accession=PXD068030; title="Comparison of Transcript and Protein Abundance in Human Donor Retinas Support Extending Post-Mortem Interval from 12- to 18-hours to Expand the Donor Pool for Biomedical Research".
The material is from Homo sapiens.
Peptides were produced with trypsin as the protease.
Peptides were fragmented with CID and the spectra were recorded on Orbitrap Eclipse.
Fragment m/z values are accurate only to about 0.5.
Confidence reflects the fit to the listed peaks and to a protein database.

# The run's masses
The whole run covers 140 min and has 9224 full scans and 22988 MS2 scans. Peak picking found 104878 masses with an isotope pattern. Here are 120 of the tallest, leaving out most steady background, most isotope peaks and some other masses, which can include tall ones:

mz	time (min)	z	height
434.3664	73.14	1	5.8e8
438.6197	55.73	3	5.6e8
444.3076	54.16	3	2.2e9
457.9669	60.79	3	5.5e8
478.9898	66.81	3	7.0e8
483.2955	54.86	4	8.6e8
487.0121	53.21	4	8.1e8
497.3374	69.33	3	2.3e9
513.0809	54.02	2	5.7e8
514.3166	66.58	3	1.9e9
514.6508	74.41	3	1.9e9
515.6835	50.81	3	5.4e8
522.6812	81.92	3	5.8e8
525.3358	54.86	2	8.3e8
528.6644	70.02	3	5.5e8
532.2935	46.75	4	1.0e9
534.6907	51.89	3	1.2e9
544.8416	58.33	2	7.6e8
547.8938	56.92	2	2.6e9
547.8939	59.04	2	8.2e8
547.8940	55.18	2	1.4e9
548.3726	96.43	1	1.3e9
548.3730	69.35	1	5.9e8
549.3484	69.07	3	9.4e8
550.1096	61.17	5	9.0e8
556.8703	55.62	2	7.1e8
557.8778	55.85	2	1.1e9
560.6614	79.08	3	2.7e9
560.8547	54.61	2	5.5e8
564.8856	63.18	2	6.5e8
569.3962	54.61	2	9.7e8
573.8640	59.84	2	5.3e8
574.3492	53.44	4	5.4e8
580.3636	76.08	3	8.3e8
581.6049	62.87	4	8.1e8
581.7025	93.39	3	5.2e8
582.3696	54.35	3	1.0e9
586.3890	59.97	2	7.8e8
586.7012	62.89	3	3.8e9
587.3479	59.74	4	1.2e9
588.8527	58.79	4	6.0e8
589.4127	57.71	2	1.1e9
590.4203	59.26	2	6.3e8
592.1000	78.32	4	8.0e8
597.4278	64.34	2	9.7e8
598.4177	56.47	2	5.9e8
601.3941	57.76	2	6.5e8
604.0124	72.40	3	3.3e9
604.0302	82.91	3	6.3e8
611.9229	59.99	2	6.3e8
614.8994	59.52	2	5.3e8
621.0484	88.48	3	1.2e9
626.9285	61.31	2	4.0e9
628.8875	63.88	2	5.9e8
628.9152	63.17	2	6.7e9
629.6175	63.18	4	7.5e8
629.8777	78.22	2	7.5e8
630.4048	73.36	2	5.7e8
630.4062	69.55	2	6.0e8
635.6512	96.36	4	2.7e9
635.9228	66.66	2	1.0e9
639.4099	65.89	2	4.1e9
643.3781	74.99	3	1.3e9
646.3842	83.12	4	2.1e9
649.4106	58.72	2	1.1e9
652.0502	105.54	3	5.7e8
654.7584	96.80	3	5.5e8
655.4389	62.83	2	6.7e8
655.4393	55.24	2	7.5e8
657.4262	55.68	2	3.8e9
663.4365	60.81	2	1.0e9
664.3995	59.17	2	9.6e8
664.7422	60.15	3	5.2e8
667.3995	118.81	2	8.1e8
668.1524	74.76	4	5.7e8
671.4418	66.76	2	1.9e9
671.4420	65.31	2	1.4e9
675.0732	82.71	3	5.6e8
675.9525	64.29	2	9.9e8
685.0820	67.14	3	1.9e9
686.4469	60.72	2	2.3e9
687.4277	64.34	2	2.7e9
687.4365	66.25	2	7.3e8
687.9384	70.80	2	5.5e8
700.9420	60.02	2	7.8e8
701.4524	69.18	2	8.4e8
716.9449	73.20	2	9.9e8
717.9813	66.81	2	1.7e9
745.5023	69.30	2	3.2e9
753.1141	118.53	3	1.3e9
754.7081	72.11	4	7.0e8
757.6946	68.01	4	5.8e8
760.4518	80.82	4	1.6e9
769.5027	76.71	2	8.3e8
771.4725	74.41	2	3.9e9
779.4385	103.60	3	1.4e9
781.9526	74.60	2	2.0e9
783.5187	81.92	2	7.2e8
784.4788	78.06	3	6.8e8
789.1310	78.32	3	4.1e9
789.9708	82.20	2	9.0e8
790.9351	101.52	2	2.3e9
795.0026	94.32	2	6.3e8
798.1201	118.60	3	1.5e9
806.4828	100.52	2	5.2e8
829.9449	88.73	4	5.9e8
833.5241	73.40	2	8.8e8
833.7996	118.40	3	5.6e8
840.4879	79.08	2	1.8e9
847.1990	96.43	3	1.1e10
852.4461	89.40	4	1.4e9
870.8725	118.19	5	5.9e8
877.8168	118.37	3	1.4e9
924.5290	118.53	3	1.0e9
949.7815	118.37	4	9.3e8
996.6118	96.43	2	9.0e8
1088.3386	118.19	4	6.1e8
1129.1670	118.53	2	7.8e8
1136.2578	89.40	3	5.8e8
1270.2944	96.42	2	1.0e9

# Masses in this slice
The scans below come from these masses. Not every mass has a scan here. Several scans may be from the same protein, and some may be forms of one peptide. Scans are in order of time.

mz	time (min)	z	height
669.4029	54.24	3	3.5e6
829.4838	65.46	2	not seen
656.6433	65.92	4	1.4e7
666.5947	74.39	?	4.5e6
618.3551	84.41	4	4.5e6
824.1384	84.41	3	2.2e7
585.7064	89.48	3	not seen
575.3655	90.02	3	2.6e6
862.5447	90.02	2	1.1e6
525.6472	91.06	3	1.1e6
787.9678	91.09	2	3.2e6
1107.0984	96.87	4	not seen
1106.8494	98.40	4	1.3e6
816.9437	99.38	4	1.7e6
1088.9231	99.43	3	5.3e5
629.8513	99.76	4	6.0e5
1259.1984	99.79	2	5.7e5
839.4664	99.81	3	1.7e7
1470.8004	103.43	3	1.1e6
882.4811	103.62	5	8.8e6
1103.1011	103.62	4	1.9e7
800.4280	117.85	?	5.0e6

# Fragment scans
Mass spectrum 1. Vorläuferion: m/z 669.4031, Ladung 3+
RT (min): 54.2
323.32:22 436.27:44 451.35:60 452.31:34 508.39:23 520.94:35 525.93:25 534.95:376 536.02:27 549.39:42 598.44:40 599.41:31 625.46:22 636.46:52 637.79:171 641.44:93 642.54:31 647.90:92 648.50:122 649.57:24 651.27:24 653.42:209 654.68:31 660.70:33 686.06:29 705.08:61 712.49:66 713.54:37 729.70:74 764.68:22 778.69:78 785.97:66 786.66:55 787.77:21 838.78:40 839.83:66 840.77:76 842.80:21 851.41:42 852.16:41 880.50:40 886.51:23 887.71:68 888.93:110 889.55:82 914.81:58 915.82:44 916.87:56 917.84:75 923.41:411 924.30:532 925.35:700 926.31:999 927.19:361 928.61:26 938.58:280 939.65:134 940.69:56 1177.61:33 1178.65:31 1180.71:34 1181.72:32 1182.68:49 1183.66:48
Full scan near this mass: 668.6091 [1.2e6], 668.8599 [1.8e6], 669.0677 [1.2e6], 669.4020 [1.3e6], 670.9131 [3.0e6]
First choice: [TMTpro]-MLSK[TMTpro]PENFK[TMTpro]
Est. probability: 99%
Assigned peaks:
- y1, 451.35
- y2, 598.44
- y3, 712.49
- y5, 938.58
- y6 2+, 686.06
- y7 2+, 729.70
- y8 2+, 785.97
- b1, 436.27
- b2, 549.39
- b3, 636.46
- b4 2+, 534.95
- b6 2+, 647.90
- b7 2+, 705.08
- b8 2+, 778.69
- y3 13C, 713.54
- y5 13C, 939.65

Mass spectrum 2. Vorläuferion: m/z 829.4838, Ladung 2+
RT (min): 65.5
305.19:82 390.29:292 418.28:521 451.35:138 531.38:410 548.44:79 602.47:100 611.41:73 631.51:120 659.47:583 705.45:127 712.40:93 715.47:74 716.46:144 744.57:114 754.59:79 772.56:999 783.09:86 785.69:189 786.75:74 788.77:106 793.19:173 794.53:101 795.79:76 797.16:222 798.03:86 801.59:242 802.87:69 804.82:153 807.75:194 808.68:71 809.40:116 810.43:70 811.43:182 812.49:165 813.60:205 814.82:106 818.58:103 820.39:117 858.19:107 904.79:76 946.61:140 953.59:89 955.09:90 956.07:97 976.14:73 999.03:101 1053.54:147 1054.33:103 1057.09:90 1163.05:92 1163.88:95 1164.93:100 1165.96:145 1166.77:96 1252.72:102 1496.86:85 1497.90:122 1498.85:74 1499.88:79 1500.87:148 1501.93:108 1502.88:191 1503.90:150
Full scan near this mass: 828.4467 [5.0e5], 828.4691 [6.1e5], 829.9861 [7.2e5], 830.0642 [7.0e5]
First choice: [TMTpro]-TWLLQTC[Carbamidomethyl]K[TMTpro]
Est. probability: 90%
Assigned peaks:
- y1, 451.35
- y2, 611.41
- y3, 712.40
- y5, 953.59
- y7, 1252.72
- b3, 705.45
- b4, 818.58
- b5, 946.61
- precursor-H2O 2+, 820.39

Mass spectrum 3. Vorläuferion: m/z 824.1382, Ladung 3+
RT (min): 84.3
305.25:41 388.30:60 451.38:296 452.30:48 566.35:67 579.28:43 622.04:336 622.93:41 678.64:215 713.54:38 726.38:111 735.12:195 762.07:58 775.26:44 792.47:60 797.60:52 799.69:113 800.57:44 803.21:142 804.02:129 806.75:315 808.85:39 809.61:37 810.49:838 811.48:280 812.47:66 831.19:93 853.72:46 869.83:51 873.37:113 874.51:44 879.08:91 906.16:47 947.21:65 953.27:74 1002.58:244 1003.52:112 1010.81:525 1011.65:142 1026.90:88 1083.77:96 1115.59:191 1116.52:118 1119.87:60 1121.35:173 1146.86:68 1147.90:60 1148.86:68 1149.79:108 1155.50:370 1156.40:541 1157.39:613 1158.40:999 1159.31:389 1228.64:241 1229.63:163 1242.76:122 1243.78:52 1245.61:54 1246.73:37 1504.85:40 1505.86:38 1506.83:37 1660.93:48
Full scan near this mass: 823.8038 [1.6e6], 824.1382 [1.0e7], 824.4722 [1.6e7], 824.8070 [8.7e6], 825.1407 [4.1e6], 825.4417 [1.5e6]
First choice: [TMTpro]-NC[Carbamidomethyl]FFEIIK[TMTpro]PFDK[TMTpro]
Est. probability: 99%
Assigned peaks:
- y1, 451.38
- y2, 566.35
- y3, 713.54
- y4, 810.49
- y5, 1242.76
- y5 2+, 622.04
- y6 2+, 678.64
- y7 2+, 735.12
- y8 2+, 799.69
- y11 2+, 1026.90
- b2, 579.28
- b3, 726.38
- b5, 1002.58
- b6, 1115.59
- b7, 1228.64
- b8, 1660.93
- b8 2+, 831.19
- b10 2+, 953.27
- b11 2+, 1010.81
- y4-H2O, 792.47
- b4 or y9 2+, 873.37
- y1 13C, 452.30
- y4 13C, 811.48
- b5 13C, 1003.52
- b6 13C, 1116.52
- b7 13C, 1229.63
- y5 13C, 1243.78

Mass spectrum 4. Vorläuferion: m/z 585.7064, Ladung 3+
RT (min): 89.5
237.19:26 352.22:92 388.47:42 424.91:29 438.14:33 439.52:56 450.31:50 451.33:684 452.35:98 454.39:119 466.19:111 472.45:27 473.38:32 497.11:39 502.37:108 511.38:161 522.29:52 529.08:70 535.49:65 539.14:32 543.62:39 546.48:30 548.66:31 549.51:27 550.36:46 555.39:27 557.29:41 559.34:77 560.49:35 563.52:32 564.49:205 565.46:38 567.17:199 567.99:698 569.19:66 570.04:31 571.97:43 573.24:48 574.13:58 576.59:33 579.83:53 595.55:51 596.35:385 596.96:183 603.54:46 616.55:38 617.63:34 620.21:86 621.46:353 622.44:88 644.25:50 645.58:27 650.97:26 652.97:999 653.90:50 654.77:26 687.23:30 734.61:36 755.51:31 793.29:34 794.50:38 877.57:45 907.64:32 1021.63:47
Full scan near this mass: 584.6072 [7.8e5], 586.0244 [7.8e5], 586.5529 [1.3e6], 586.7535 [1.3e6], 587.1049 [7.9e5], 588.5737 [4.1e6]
First choice: [TMTpro]-GLFTAINLGLK[TMTpro]
Est. probability: 99%
Assigned peaks:
- y1, 451.33
- y2, 564.49
- y3, 621.46
- y4, 734.61
- y5 2+, 424.91
- b5, 794.50
- b6, 907.64
- b6 2+, 454.39
- b7, 1021.63
- b7 2+, 511.38
- b9 2+, 596.35
- b10 2+, 652.97
- y2-H2O, 546.48
- b7-H2O 2+, 502.37
- y1 13C, 452.35
- y2 13C, 565.46

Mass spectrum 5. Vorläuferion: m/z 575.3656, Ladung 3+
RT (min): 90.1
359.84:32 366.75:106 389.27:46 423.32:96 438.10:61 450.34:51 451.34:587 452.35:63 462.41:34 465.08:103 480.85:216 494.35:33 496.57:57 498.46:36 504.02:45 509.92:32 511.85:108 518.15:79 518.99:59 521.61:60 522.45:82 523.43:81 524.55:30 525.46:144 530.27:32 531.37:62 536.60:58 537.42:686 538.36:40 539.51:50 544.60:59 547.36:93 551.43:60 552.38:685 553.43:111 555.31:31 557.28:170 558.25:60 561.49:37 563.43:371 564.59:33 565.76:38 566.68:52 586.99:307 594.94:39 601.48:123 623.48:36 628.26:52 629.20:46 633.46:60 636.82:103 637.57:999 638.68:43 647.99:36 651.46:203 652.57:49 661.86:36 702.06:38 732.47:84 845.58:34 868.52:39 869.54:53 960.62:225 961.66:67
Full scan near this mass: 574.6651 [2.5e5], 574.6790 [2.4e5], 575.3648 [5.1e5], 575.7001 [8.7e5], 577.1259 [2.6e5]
First choice: [TMTpro]-INSILDIVTK[TMTpro]
Est. probability: 99%
Assigned peaks:
- y1, 451.34
- y2, 552.38
- y3, 651.46
- b4, 732.47
- b4 2+, 366.75
- b5, 845.58
- b5 2+, 423.32
- b6, 960.62
- b6 2+, 480.85
- b7 2+, 537.42
- b8 2+, 586.99
- b9 2+, 637.57
- y3-H2O, 633.46
- b3-H2O, 601.48
- y1 13C, 452.35
- y3 13C, 652.57
- b6 13C, 961.66

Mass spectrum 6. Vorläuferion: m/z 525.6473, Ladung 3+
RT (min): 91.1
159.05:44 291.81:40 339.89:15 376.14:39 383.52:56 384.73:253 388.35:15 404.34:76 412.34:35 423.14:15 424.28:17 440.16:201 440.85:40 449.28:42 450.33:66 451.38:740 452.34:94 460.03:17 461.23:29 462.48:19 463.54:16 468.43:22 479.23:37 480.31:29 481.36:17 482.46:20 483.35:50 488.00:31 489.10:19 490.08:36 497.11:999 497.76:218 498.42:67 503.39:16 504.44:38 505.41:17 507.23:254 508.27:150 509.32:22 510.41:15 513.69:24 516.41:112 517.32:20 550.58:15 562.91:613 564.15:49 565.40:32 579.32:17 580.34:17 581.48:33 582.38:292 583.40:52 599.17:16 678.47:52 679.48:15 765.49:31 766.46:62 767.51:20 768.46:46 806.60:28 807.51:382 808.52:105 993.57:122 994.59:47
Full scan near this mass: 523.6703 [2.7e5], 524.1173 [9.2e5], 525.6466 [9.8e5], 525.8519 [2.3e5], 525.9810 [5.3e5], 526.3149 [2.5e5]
First choice: [TMTpro]-IFIEWMK[TMTpro]
Est. probability: 99%
Assigned peaks:
- y1, 451.38
- y2, 582.38
- y2 2+, 291.81
- y3, 768.46
- y3 2+, 384.73
- y4 2+, 449.28
- b2, 565.40
- b3, 678.47
- b4, 807.51
- b4 2+, 404.34
- b5, 993.57
- b5 2+, 497.11
- b6 2+, 562.91
- y4-H2O 2+, 440.16
- imm(W), 159.05
- y1 13C, 452.34
- y2 13C, 583.40
- b3 13C, 679.48
- b4 13C, 808.52
- b5 13C, 994.59

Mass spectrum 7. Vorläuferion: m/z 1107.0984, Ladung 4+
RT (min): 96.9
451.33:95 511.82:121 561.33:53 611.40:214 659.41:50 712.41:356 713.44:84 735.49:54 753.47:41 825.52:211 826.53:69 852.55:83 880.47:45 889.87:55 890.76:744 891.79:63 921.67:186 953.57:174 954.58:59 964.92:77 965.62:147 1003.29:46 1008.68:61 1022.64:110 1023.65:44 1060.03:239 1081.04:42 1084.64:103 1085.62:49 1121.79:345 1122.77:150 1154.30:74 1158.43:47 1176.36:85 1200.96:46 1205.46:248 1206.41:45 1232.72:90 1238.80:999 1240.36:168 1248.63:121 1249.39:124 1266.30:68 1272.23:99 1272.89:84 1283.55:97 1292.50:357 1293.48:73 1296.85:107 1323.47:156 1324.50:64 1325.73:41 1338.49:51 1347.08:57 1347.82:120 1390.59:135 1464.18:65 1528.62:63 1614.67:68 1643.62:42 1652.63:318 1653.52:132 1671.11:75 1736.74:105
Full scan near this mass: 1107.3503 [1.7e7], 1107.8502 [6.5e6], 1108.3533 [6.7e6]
First choice: [TMTpro]-AYLTVLGVPEK[TMTpro]PQISGFSSPVM[Oxidation]EGDLMQLTC[Carbamidomethyl]K[TMTpro] at M+1
Est. probability: 65%
Other candidates: [TMTpro]-AYLTVLGVPEK[TMTpro]PQ[Deamidated]ISGFSSPVM[Oxidation]EGDLMQLTC[Carbamidomethyl]K[TMTpro] 20%; other 15%
The 1 Da shift has two readings: isotope or deamidation.
Assigned peaks (first sequence):
- y1, 451.33
- y2, 611.40
- y3, 712.41
- y4, 825.52
- y5, 953.57
- y6, 1084.64
- y13 2+, 921.67
- y14 2+, 964.92
- y15 2+, 1008.68
- y21 2+, 1323.47
- y24 2+, 1652.63
- b4, 753.47
- b5, 852.55
- b6, 965.62
- b7, 1022.64
- b7 2+, 511.82
- b8, 1121.79
- b8 2+, 561.33
- b10, 1347.82
- b11 2+, 890.76
- b13 2+, 1003.29
- b14 2+, 1060.03
- b17 2+, 1205.46
- b18 2+, 1248.63
- b19 2+, 1292.50
- b21 2+, 1390.59
- b23 2+, 1528.62
- b25 2+, 1614.67
- b26 2+, 1671.11
- b27 2+, 1736.74
- b4-H2O, 735.49
- b19-H2O 2+, 1283.55
- y3 13C, 713.44
- y4 13C, 826.53
- y5 13C, 954.58
- b7 13C, 1023.65
- y6 13C, 1085.62
- b8 13C, 1122.77

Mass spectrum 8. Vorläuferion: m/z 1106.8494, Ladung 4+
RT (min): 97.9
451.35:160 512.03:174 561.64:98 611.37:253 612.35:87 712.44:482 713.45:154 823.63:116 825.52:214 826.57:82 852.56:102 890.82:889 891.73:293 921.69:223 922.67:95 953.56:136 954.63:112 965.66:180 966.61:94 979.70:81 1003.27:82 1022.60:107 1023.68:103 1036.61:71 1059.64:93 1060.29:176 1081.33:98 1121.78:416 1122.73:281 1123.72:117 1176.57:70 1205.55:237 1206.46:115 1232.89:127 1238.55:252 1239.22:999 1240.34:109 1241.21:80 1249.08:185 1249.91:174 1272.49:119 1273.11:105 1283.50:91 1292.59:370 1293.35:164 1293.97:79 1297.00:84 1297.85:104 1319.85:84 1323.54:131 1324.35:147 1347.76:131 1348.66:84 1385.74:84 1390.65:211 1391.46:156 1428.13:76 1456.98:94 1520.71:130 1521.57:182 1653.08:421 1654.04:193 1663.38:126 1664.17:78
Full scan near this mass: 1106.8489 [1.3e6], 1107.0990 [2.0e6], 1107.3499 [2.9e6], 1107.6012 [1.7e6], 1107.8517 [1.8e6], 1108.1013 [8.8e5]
First choice: [TMTpro]-AYLTVLGVPEK[TMTpro]PQISGFSSPVMEGDLM[Oxidation]QLTC[Carbamidomethyl]K[TMTpro]
Est. probability: 90%
Other candidates: [TMTpro]-AYLTVLGVPEK[TMTpro]PQISGFSSPVM[Oxidation]EGDLMQLTC[Carbamidomethyl]K[TMTpro] 5%
Localization is not certain.
Assigned peaks (first sequence):
- y1, 451.35
- y2, 611.37
- y3, 712.44
- y4, 825.52
- y5, 953.56
- y9, 1385.74
- y11 2+, 823.63
- y13 2+, 921.69
- y21 2+, 1323.54
- b5, 852.56
- b6, 965.66
- b7, 1022.60
- b8, 1121.78
- b10, 1347.76
- b11 2+, 890.82
- b13 2+, 1003.27
- b14 2+, 1059.64
- b17 2+, 1205.55
- b18 2+, 1249.08
- b19 2+, 1292.59
- b21 2+, 1390.65
- b23 2+, 1520.71
- b19-H2O 2+, 1283.50
- a10, 1319.85
- y2 13C, 612.35
- y3 13C, 713.45
- y4 13C, 826.57
- b6 13C, 966.61
- b8 13C, 1122.73
- b10 13C, 1348.66

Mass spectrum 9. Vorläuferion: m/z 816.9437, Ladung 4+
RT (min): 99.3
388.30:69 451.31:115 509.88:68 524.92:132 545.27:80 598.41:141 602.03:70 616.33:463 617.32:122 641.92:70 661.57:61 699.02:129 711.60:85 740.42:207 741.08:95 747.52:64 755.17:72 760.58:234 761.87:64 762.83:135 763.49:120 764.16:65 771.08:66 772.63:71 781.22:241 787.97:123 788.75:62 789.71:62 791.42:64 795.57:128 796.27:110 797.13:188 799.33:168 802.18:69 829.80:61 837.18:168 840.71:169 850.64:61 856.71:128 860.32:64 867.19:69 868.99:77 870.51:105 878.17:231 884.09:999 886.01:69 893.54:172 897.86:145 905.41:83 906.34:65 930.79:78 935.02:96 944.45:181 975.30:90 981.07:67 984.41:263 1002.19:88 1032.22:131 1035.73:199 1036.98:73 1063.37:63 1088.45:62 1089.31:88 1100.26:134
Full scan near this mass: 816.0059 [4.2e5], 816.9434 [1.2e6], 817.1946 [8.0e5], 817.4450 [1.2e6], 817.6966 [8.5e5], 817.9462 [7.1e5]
First choice: [TMTpro]-GGNTLTGLALNYIFENSFK[TMTpro]PEAGSR
Est. probability: 99%
Assigned peaks:
- y6, 616.33
- y7 2+, 524.92
- y9 2+, 641.92
- y10 2+, 699.02
- y11 2+, 763.49
- y12 2+, 837.18
- y13 2+, 893.54
- y14 2+, 975.30
- y15 2+, 1032.22
- b5, 747.52
- b7, 905.41
- b12 2+, 740.42
- b13 2+, 797.13
- b14 2+, 870.51
- b15 2+, 935.02
- b17 2+, 1035.73
- b18-H2O 2+, 1100.26
- y8 2+ or y6-H2O, 598.41
- y6 13C, 617.32

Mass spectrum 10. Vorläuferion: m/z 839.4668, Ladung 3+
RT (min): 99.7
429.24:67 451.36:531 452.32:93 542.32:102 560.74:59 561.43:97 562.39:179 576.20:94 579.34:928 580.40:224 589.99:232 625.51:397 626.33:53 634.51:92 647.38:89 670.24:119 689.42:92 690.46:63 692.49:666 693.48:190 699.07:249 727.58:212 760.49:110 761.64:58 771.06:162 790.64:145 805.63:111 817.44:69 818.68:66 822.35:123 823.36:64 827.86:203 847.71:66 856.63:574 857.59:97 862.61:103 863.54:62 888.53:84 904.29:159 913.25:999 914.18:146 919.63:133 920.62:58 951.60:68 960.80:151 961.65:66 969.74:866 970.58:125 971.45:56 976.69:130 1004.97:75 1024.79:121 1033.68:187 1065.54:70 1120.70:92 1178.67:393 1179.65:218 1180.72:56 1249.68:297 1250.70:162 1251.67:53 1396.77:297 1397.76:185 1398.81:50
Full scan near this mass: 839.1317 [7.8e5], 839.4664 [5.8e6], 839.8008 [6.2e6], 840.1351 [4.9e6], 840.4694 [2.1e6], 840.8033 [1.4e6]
First choice: [TMTpro]-MWSIENIAFGSGGGLLQK[TMTpro]
Est. probability: 99%
Assigned peaks:
- y1, 451.36
- y2, 579.34
- y3, 692.49
- y4, 805.63
- y5, 862.61
- y6, 919.63
- y7, 976.69
- y9, 1120.70
- y9 2+, 560.74
- y10 2+, 634.51
- y11 2+, 670.24
- b4, 822.35
- b5, 951.60
- b6, 1065.54
- b7, 1178.67
- b7 2+, 589.99
- b8, 1249.68
- b9, 1396.77
- b9 2+, 699.07
- b10 2+, 727.58
- b11 2+, 771.06
- b13 2+, 827.86
- b14 2+, 856.63
- b15 2+, 913.25
- b16 2+, 969.74
- b17 2+, 1033.68
- y2-NH3, 562.39
- b12-H2O 2+, 790.64
- b17-H2O 2+, 1024.79
- b8 2+ or y10-H2O 2+, 625.51
- y1 13C, 452.32
- y2 13C, 580.40
- y3 13C, 693.48
- b4 13C, 823.36
- y5 13C, 863.54
- y6 13C, 920.62
- b7 13C, 1179.65
- b8 13C, 1250.70
- b9 13C, 1397.76

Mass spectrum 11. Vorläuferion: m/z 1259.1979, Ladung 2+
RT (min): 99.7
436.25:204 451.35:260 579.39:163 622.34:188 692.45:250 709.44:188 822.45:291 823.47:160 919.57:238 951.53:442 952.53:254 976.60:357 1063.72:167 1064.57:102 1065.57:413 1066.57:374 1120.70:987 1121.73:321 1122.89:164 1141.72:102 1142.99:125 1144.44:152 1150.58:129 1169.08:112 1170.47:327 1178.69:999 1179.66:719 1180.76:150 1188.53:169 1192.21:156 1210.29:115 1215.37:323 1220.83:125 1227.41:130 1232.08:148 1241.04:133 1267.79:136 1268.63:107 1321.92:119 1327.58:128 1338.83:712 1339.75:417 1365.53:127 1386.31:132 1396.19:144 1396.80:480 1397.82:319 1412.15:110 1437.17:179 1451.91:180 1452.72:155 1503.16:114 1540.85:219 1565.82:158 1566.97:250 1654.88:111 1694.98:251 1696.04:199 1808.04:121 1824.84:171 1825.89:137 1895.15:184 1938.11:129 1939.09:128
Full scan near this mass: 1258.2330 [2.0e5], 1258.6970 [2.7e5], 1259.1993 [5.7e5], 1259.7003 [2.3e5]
First choice: [TMTpro]-MWSIENIAFGSGGGLLQK[TMTpro] at M+1
Est. probability: 99%
Assigned peaks:
- y1, 451.35
- y2, 579.39
- y3, 692.45
- y6, 919.57
- y7, 976.60
- y8, 1063.72
- y9, 1120.70
- y10, 1267.79
- y11, 1338.83
- y12, 1451.91
- y13, 1565.82
- y14, 1694.98
- y15, 1808.04
- y16, 1895.15
- b1, 436.25
- b2, 622.34
- b3, 709.44
- b4, 822.45
- b5, 951.53
- b6, 1065.57
- b7, 1178.69
- b9, 1396.80
- b11, 1540.85
- b13, 1654.88
- b15, 1824.84
- b16, 1938.11
- a7, 1150.58
- b4 13C, 823.47
- b5 13C, 952.53
- y8 13C, 1064.57
- y9 13C, 1121.73
- b7 13C, 1179.66
- y10 13C, 1268.63
- y11 13C, 1339.75
- b9 13C, 1397.82
- y12 13C, 1452.72
- y14 13C, 1696.04
- b15 13C, 1825.89
- b16 13C, 1939.09

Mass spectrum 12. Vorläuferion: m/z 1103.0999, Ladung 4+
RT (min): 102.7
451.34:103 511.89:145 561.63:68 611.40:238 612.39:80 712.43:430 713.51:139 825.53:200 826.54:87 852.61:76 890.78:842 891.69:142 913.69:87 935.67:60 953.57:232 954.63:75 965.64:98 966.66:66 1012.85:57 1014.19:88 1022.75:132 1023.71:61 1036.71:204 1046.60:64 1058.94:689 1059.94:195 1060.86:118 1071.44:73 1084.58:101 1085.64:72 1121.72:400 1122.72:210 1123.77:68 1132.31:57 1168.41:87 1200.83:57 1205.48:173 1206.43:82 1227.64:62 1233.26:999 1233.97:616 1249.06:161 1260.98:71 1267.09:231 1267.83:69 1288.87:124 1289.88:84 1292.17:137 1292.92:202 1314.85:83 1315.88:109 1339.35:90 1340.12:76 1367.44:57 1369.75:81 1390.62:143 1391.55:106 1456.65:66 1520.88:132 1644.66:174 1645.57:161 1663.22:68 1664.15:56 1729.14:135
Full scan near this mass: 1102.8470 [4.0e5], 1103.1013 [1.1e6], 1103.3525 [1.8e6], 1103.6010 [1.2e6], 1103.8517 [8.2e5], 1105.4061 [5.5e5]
Against scan 8, this peptide measures about 15.00 Da lighter. The peaks in common include that scan's b18 2+, b19 2+, b23 2+, y1, y2, y3, y4 and y5. Shifted by that mass, divided by the ion's charge: that scan's y21 2+ to 1315.88.
First choice: [TMTpro]-AYLTVLGVPEK[TMTpro]PQ[Deamidated]ISGFSSPVMEGDLMQLTC[Carbamidomethyl]K[TMTpro]
Est. probability: 65%
Other candidates: [TMTpro]-AYLTVLGVPEK[TMTpro]PQISGFSSPVMEGDLMQLTC[Carbamidomethyl]K[TMTpro] at M+1 25%
The 1 Da shift has two readings: isotope or deamidation.
Assigned peaks (first sequence):
- y1, 451.34
- y2, 611.40
- y3, 712.43
- y4, 825.53
- y5, 953.57
- y6, 1084.58
- y9, 1369.75
- y13 2+, 913.69
- y20 2+, 1267.09
- y21 2+, 1315.88
- b5, 852.61
- b6, 965.64
- b7, 1022.75
- b7 2+, 511.89
- b8, 1121.72
- b11 2+, 890.78
- b16 2+, 1132.31
- b18 2+, 1249.06
- b19 2+, 1292.92
- b22 2+, 1456.65
- b23 2+, 1520.88
- b27 2+, 1729.14
- y5-H2O, 935.67
- b9-H2O, 1200.83
- y2 13C, 612.39
- y3 13C, 713.51
- y4 13C, 826.54
- y5 13C, 954.63
- b6 13C, 966.66
- b7 13C, 1023.71
- y6 13C, 1085.64
- b8 13C, 1122.72

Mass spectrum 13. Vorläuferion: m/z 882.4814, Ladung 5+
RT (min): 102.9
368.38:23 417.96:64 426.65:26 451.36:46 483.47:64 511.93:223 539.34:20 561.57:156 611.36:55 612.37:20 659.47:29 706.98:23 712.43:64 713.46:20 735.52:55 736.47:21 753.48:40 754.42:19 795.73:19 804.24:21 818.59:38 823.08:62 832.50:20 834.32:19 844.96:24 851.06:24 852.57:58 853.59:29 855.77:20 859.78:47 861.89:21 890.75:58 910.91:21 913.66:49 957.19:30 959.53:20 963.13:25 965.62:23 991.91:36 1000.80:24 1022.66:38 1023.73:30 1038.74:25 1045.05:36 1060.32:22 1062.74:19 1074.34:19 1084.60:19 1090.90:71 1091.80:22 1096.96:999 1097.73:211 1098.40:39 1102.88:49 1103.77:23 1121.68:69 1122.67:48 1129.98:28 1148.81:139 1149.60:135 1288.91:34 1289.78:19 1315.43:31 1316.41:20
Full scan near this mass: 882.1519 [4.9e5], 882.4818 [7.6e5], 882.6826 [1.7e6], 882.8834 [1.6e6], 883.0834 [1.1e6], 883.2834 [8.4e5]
Compared with scan 8, this peptide measures about 16.00 Da lighter. Shared peaks include that scan's b5, b6, b7, b8, y1, y2 and y3. Moved by the same mass, divided by the ion's charge: that scan's y21 2+ to 1315.43.
First choice: [TMTpro]-AYLTVLGVPEK[TMTpro]PQISGFSSPVMEGDLMQLTC[Carbamidomethyl]K[TMTpro]
Est. probability: 99%
Assigned peaks:
- y1, 451.36
- y2, 611.36
- y3, 712.43
- y6, 1084.60
- y21 2+, 1315.43
- y24 3+, 1096.96
- y26 3+, 1148.81
- b2, 539.34
- b4, 753.48
- b5, 852.57
- b6, 965.62
- b7, 1022.66
- b7 2+, 511.93
- b8, 1121.68
- b8 2+, 561.57
- b4-H2O, 735.52
- y2 13C, 612.37
- y3 13C, 713.46
- b4-H2O 13C, 736.47
- b4 13C, 754.42
- b5 13C, 853.59
- b7 13C, 1023.73

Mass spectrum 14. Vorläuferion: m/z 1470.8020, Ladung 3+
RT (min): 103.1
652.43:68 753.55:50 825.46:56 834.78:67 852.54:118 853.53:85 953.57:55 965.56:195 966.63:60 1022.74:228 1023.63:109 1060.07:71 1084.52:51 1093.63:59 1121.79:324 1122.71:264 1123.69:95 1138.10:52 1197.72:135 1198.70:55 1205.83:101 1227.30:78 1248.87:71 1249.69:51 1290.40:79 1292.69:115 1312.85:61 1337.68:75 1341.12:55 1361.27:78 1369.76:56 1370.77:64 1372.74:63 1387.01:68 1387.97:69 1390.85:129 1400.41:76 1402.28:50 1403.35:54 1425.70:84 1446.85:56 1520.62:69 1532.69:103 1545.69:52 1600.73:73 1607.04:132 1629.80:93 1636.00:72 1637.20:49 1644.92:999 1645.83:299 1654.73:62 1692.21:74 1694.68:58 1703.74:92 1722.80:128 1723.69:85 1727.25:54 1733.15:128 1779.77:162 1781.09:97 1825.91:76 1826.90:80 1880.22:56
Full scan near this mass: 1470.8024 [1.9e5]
First choice: [TMTpro]-AYLTVLGVPEK[TMTpro]PQ[Deamidated]ISGFSSPVMEGDLMQLTC[Carbamidomethyl]K[TMTpro] at M+1
Est. probability: 80%
Other candidates: [TMTpro]-AYLTVLGVPEK[TMTpro]PQISGFSSPVMEGDLMQLTC[Carbamidomethyl]K[TMTpro] at M+2 10%
The 1 Da shift has two readings: isotope or deamidation.
Assigned peaks (first sequence):
- y4, 825.46
- y5, 953.57
- y6, 1084.52
- y7, 1197.72
- y8, 1312.85
- y9, 1369.76
- y11, 1629.80
- y13, 1825.91
- y24 2+, 1644.92
- y25 2+, 1694.68
- y26 2+, 1722.80
- y27 2+, 1779.77
- b3, 652.43
- b4, 753.55
- b5, 852.54
- b6, 965.56
- b7, 1022.74
- b8, 1121.79
- b17 2+, 1205.83
- b19 2+, 1292.69
- b21 2+, 1390.85
- b25 2+, 1607.04
- y24-H2O 2+, 1636.00
- b6 13C, 966.63
- b7 13C, 1023.63
- b8 13C, 1122.71
- y7 13C, 1198.70
- y13 13C, 1826.90

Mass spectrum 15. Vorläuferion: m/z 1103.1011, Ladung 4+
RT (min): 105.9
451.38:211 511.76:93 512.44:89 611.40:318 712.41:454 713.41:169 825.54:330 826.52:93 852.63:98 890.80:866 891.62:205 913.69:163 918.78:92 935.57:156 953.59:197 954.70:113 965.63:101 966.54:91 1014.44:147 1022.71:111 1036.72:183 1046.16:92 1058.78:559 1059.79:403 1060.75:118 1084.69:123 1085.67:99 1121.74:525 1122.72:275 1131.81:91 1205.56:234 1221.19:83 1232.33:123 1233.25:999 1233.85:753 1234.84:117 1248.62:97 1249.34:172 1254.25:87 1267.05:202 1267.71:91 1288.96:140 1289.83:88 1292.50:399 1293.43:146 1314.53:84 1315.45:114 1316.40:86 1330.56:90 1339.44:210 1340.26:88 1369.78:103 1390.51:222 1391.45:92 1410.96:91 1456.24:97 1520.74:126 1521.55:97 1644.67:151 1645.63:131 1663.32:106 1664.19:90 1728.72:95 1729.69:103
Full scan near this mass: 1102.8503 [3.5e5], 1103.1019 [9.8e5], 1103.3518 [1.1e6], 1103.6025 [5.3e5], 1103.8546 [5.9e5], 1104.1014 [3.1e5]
First choice: [TMTpro]-AYLTVLGVPEK[TMTpro]PQISGFSSPVMEGDLMQLTC[Carbamidomethyl]K[TMTpro] at M+1
Est. probability: 85%
Other candidates: other 15%
Assigned peaks:
- y1, 451.38
- y2, 611.40
- y3, 712.41
- y4, 825.54
- y5, 953.59
- y6, 1084.69
- y9, 1369.78
- y13 2+, 913.69
- y21 2+, 1315.45
- y24 2+, 1644.67
- b5, 852.63
- b6, 965.63
- b7, 1022.71
- b8, 1121.74
- b11 2+, 890.80
- b16 2+, 1131.81
- b17 2+, 1205.56
- b18 2+, 1248.62
- b19 2+, 1292.50
- b21 2+, 1390.51
- y5-H2O, 935.57
- y3 13C, 713.41
- y4 13C, 826.52
- y5 13C, 954.70
- y6 13C, 1085.67
- b8 13C, 1122.72

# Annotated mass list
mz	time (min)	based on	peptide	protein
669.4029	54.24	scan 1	[TMTpro]-MLSK[TMTpro]PENFK[TMTpro]	MSH3
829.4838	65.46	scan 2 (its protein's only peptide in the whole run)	[TMTpro]-TWLLQTC[Carbamidomethyl]K[TMTpro]	FZD7 (rests on one peptide)
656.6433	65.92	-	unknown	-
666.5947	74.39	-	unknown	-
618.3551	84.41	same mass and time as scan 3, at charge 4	[TMTpro]-NC[Carbamidomethyl]FFEIIK[TMTpro]PFDK[TMTpro]	SUGP2
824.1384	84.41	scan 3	[TMTpro]-NC[Carbamidomethyl]FFEIIK[TMTpro]PFDK[TMTpro]	SUGP2
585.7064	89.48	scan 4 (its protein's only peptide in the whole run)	[TMTpro]-GLFTAINLGLK[TMTpro]	SMPD1 (rests on one peptide)
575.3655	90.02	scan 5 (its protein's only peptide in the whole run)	[TMTpro]-INSILDIVTK[TMTpro]	RFTN2 (rests on one peptide)
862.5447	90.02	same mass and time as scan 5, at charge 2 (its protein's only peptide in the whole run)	[TMTpro]-INSILDIVTK[TMTpro]	RFTN2 (rests on one peptide)
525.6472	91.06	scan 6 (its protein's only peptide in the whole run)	[TMTpro]-IFIEWMK[TMTpro]	ACSS2 (rests on one peptide)
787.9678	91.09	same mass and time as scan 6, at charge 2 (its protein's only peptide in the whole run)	[TMTpro]-IFIEWMK[TMTpro]	ACSS2 (rests on one peptide)
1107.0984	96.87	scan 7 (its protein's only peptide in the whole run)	[TMTpro]-AYLTVLGVPEK[TMTpro]PQISGFSSPVM[Oxidation]EGDLMQLTC[Carbamidomethyl]K[TMTpro] at M+1 (uncertain)	CADM2 (rests on one peptide)
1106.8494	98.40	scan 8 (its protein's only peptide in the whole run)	[TMTpro]-AYLTVLGVPEK[TMTpro]PQISGFSSPVMEGDLM[Oxidation]QLTC[Carbamidomethyl]K[TMTpro] (site uncertain)	CADM2 (rests on one peptide)
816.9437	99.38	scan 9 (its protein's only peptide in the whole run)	[TMTpro]-GGNTLTGLALNYIFENSFK[TMTpro]PEAGSR	COL14A1 (rests on one peptide)
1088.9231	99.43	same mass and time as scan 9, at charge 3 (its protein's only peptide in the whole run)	[TMTpro]-GGNTLTGLALNYIFENSFK[TMTpro]PEAGSR	COL14A1 (rests on one peptide)
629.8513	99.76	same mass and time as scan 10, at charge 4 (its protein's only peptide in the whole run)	[TMTpro]-MWSIENIAFGSGGGLLQK[TMTpro]	NAMPT (rests on one peptide)
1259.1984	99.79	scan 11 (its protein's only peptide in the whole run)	[TMTpro]-MWSIENIAFGSGGGLLQK[TMTpro] at M+1	NAMPT (rests on one peptide)
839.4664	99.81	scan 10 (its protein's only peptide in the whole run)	[TMTpro]-MWSIENIAFGSGGGLLQK[TMTpro]	NAMPT (rests on one peptide)
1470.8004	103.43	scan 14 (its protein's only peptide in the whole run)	[TMTpro]-AYLTVLGVPEK[TMTpro]PQ[Deamidated]ISGFSSPVMEGDLMQLTC[Carbamidomethyl]K[TMTpro] at M+1 (uncertain)	CADM2 (rests on one peptide)
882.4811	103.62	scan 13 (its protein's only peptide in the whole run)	[TMTpro]-AYLTVLGVPEK[TMTpro]PQISGFSSPVMEGDLMQLTC[Carbamidomethyl]K[TMTpro]	CADM2 (rests on one peptide)
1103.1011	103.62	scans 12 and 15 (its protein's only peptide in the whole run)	[TMTpro]-AYLTVLGVPEK[TMTpro]PQISGFSSPVMEGDLMQLTC[Carbamidomethyl]K[TMTpro] at M+1	CADM2 (rests on one peptide)
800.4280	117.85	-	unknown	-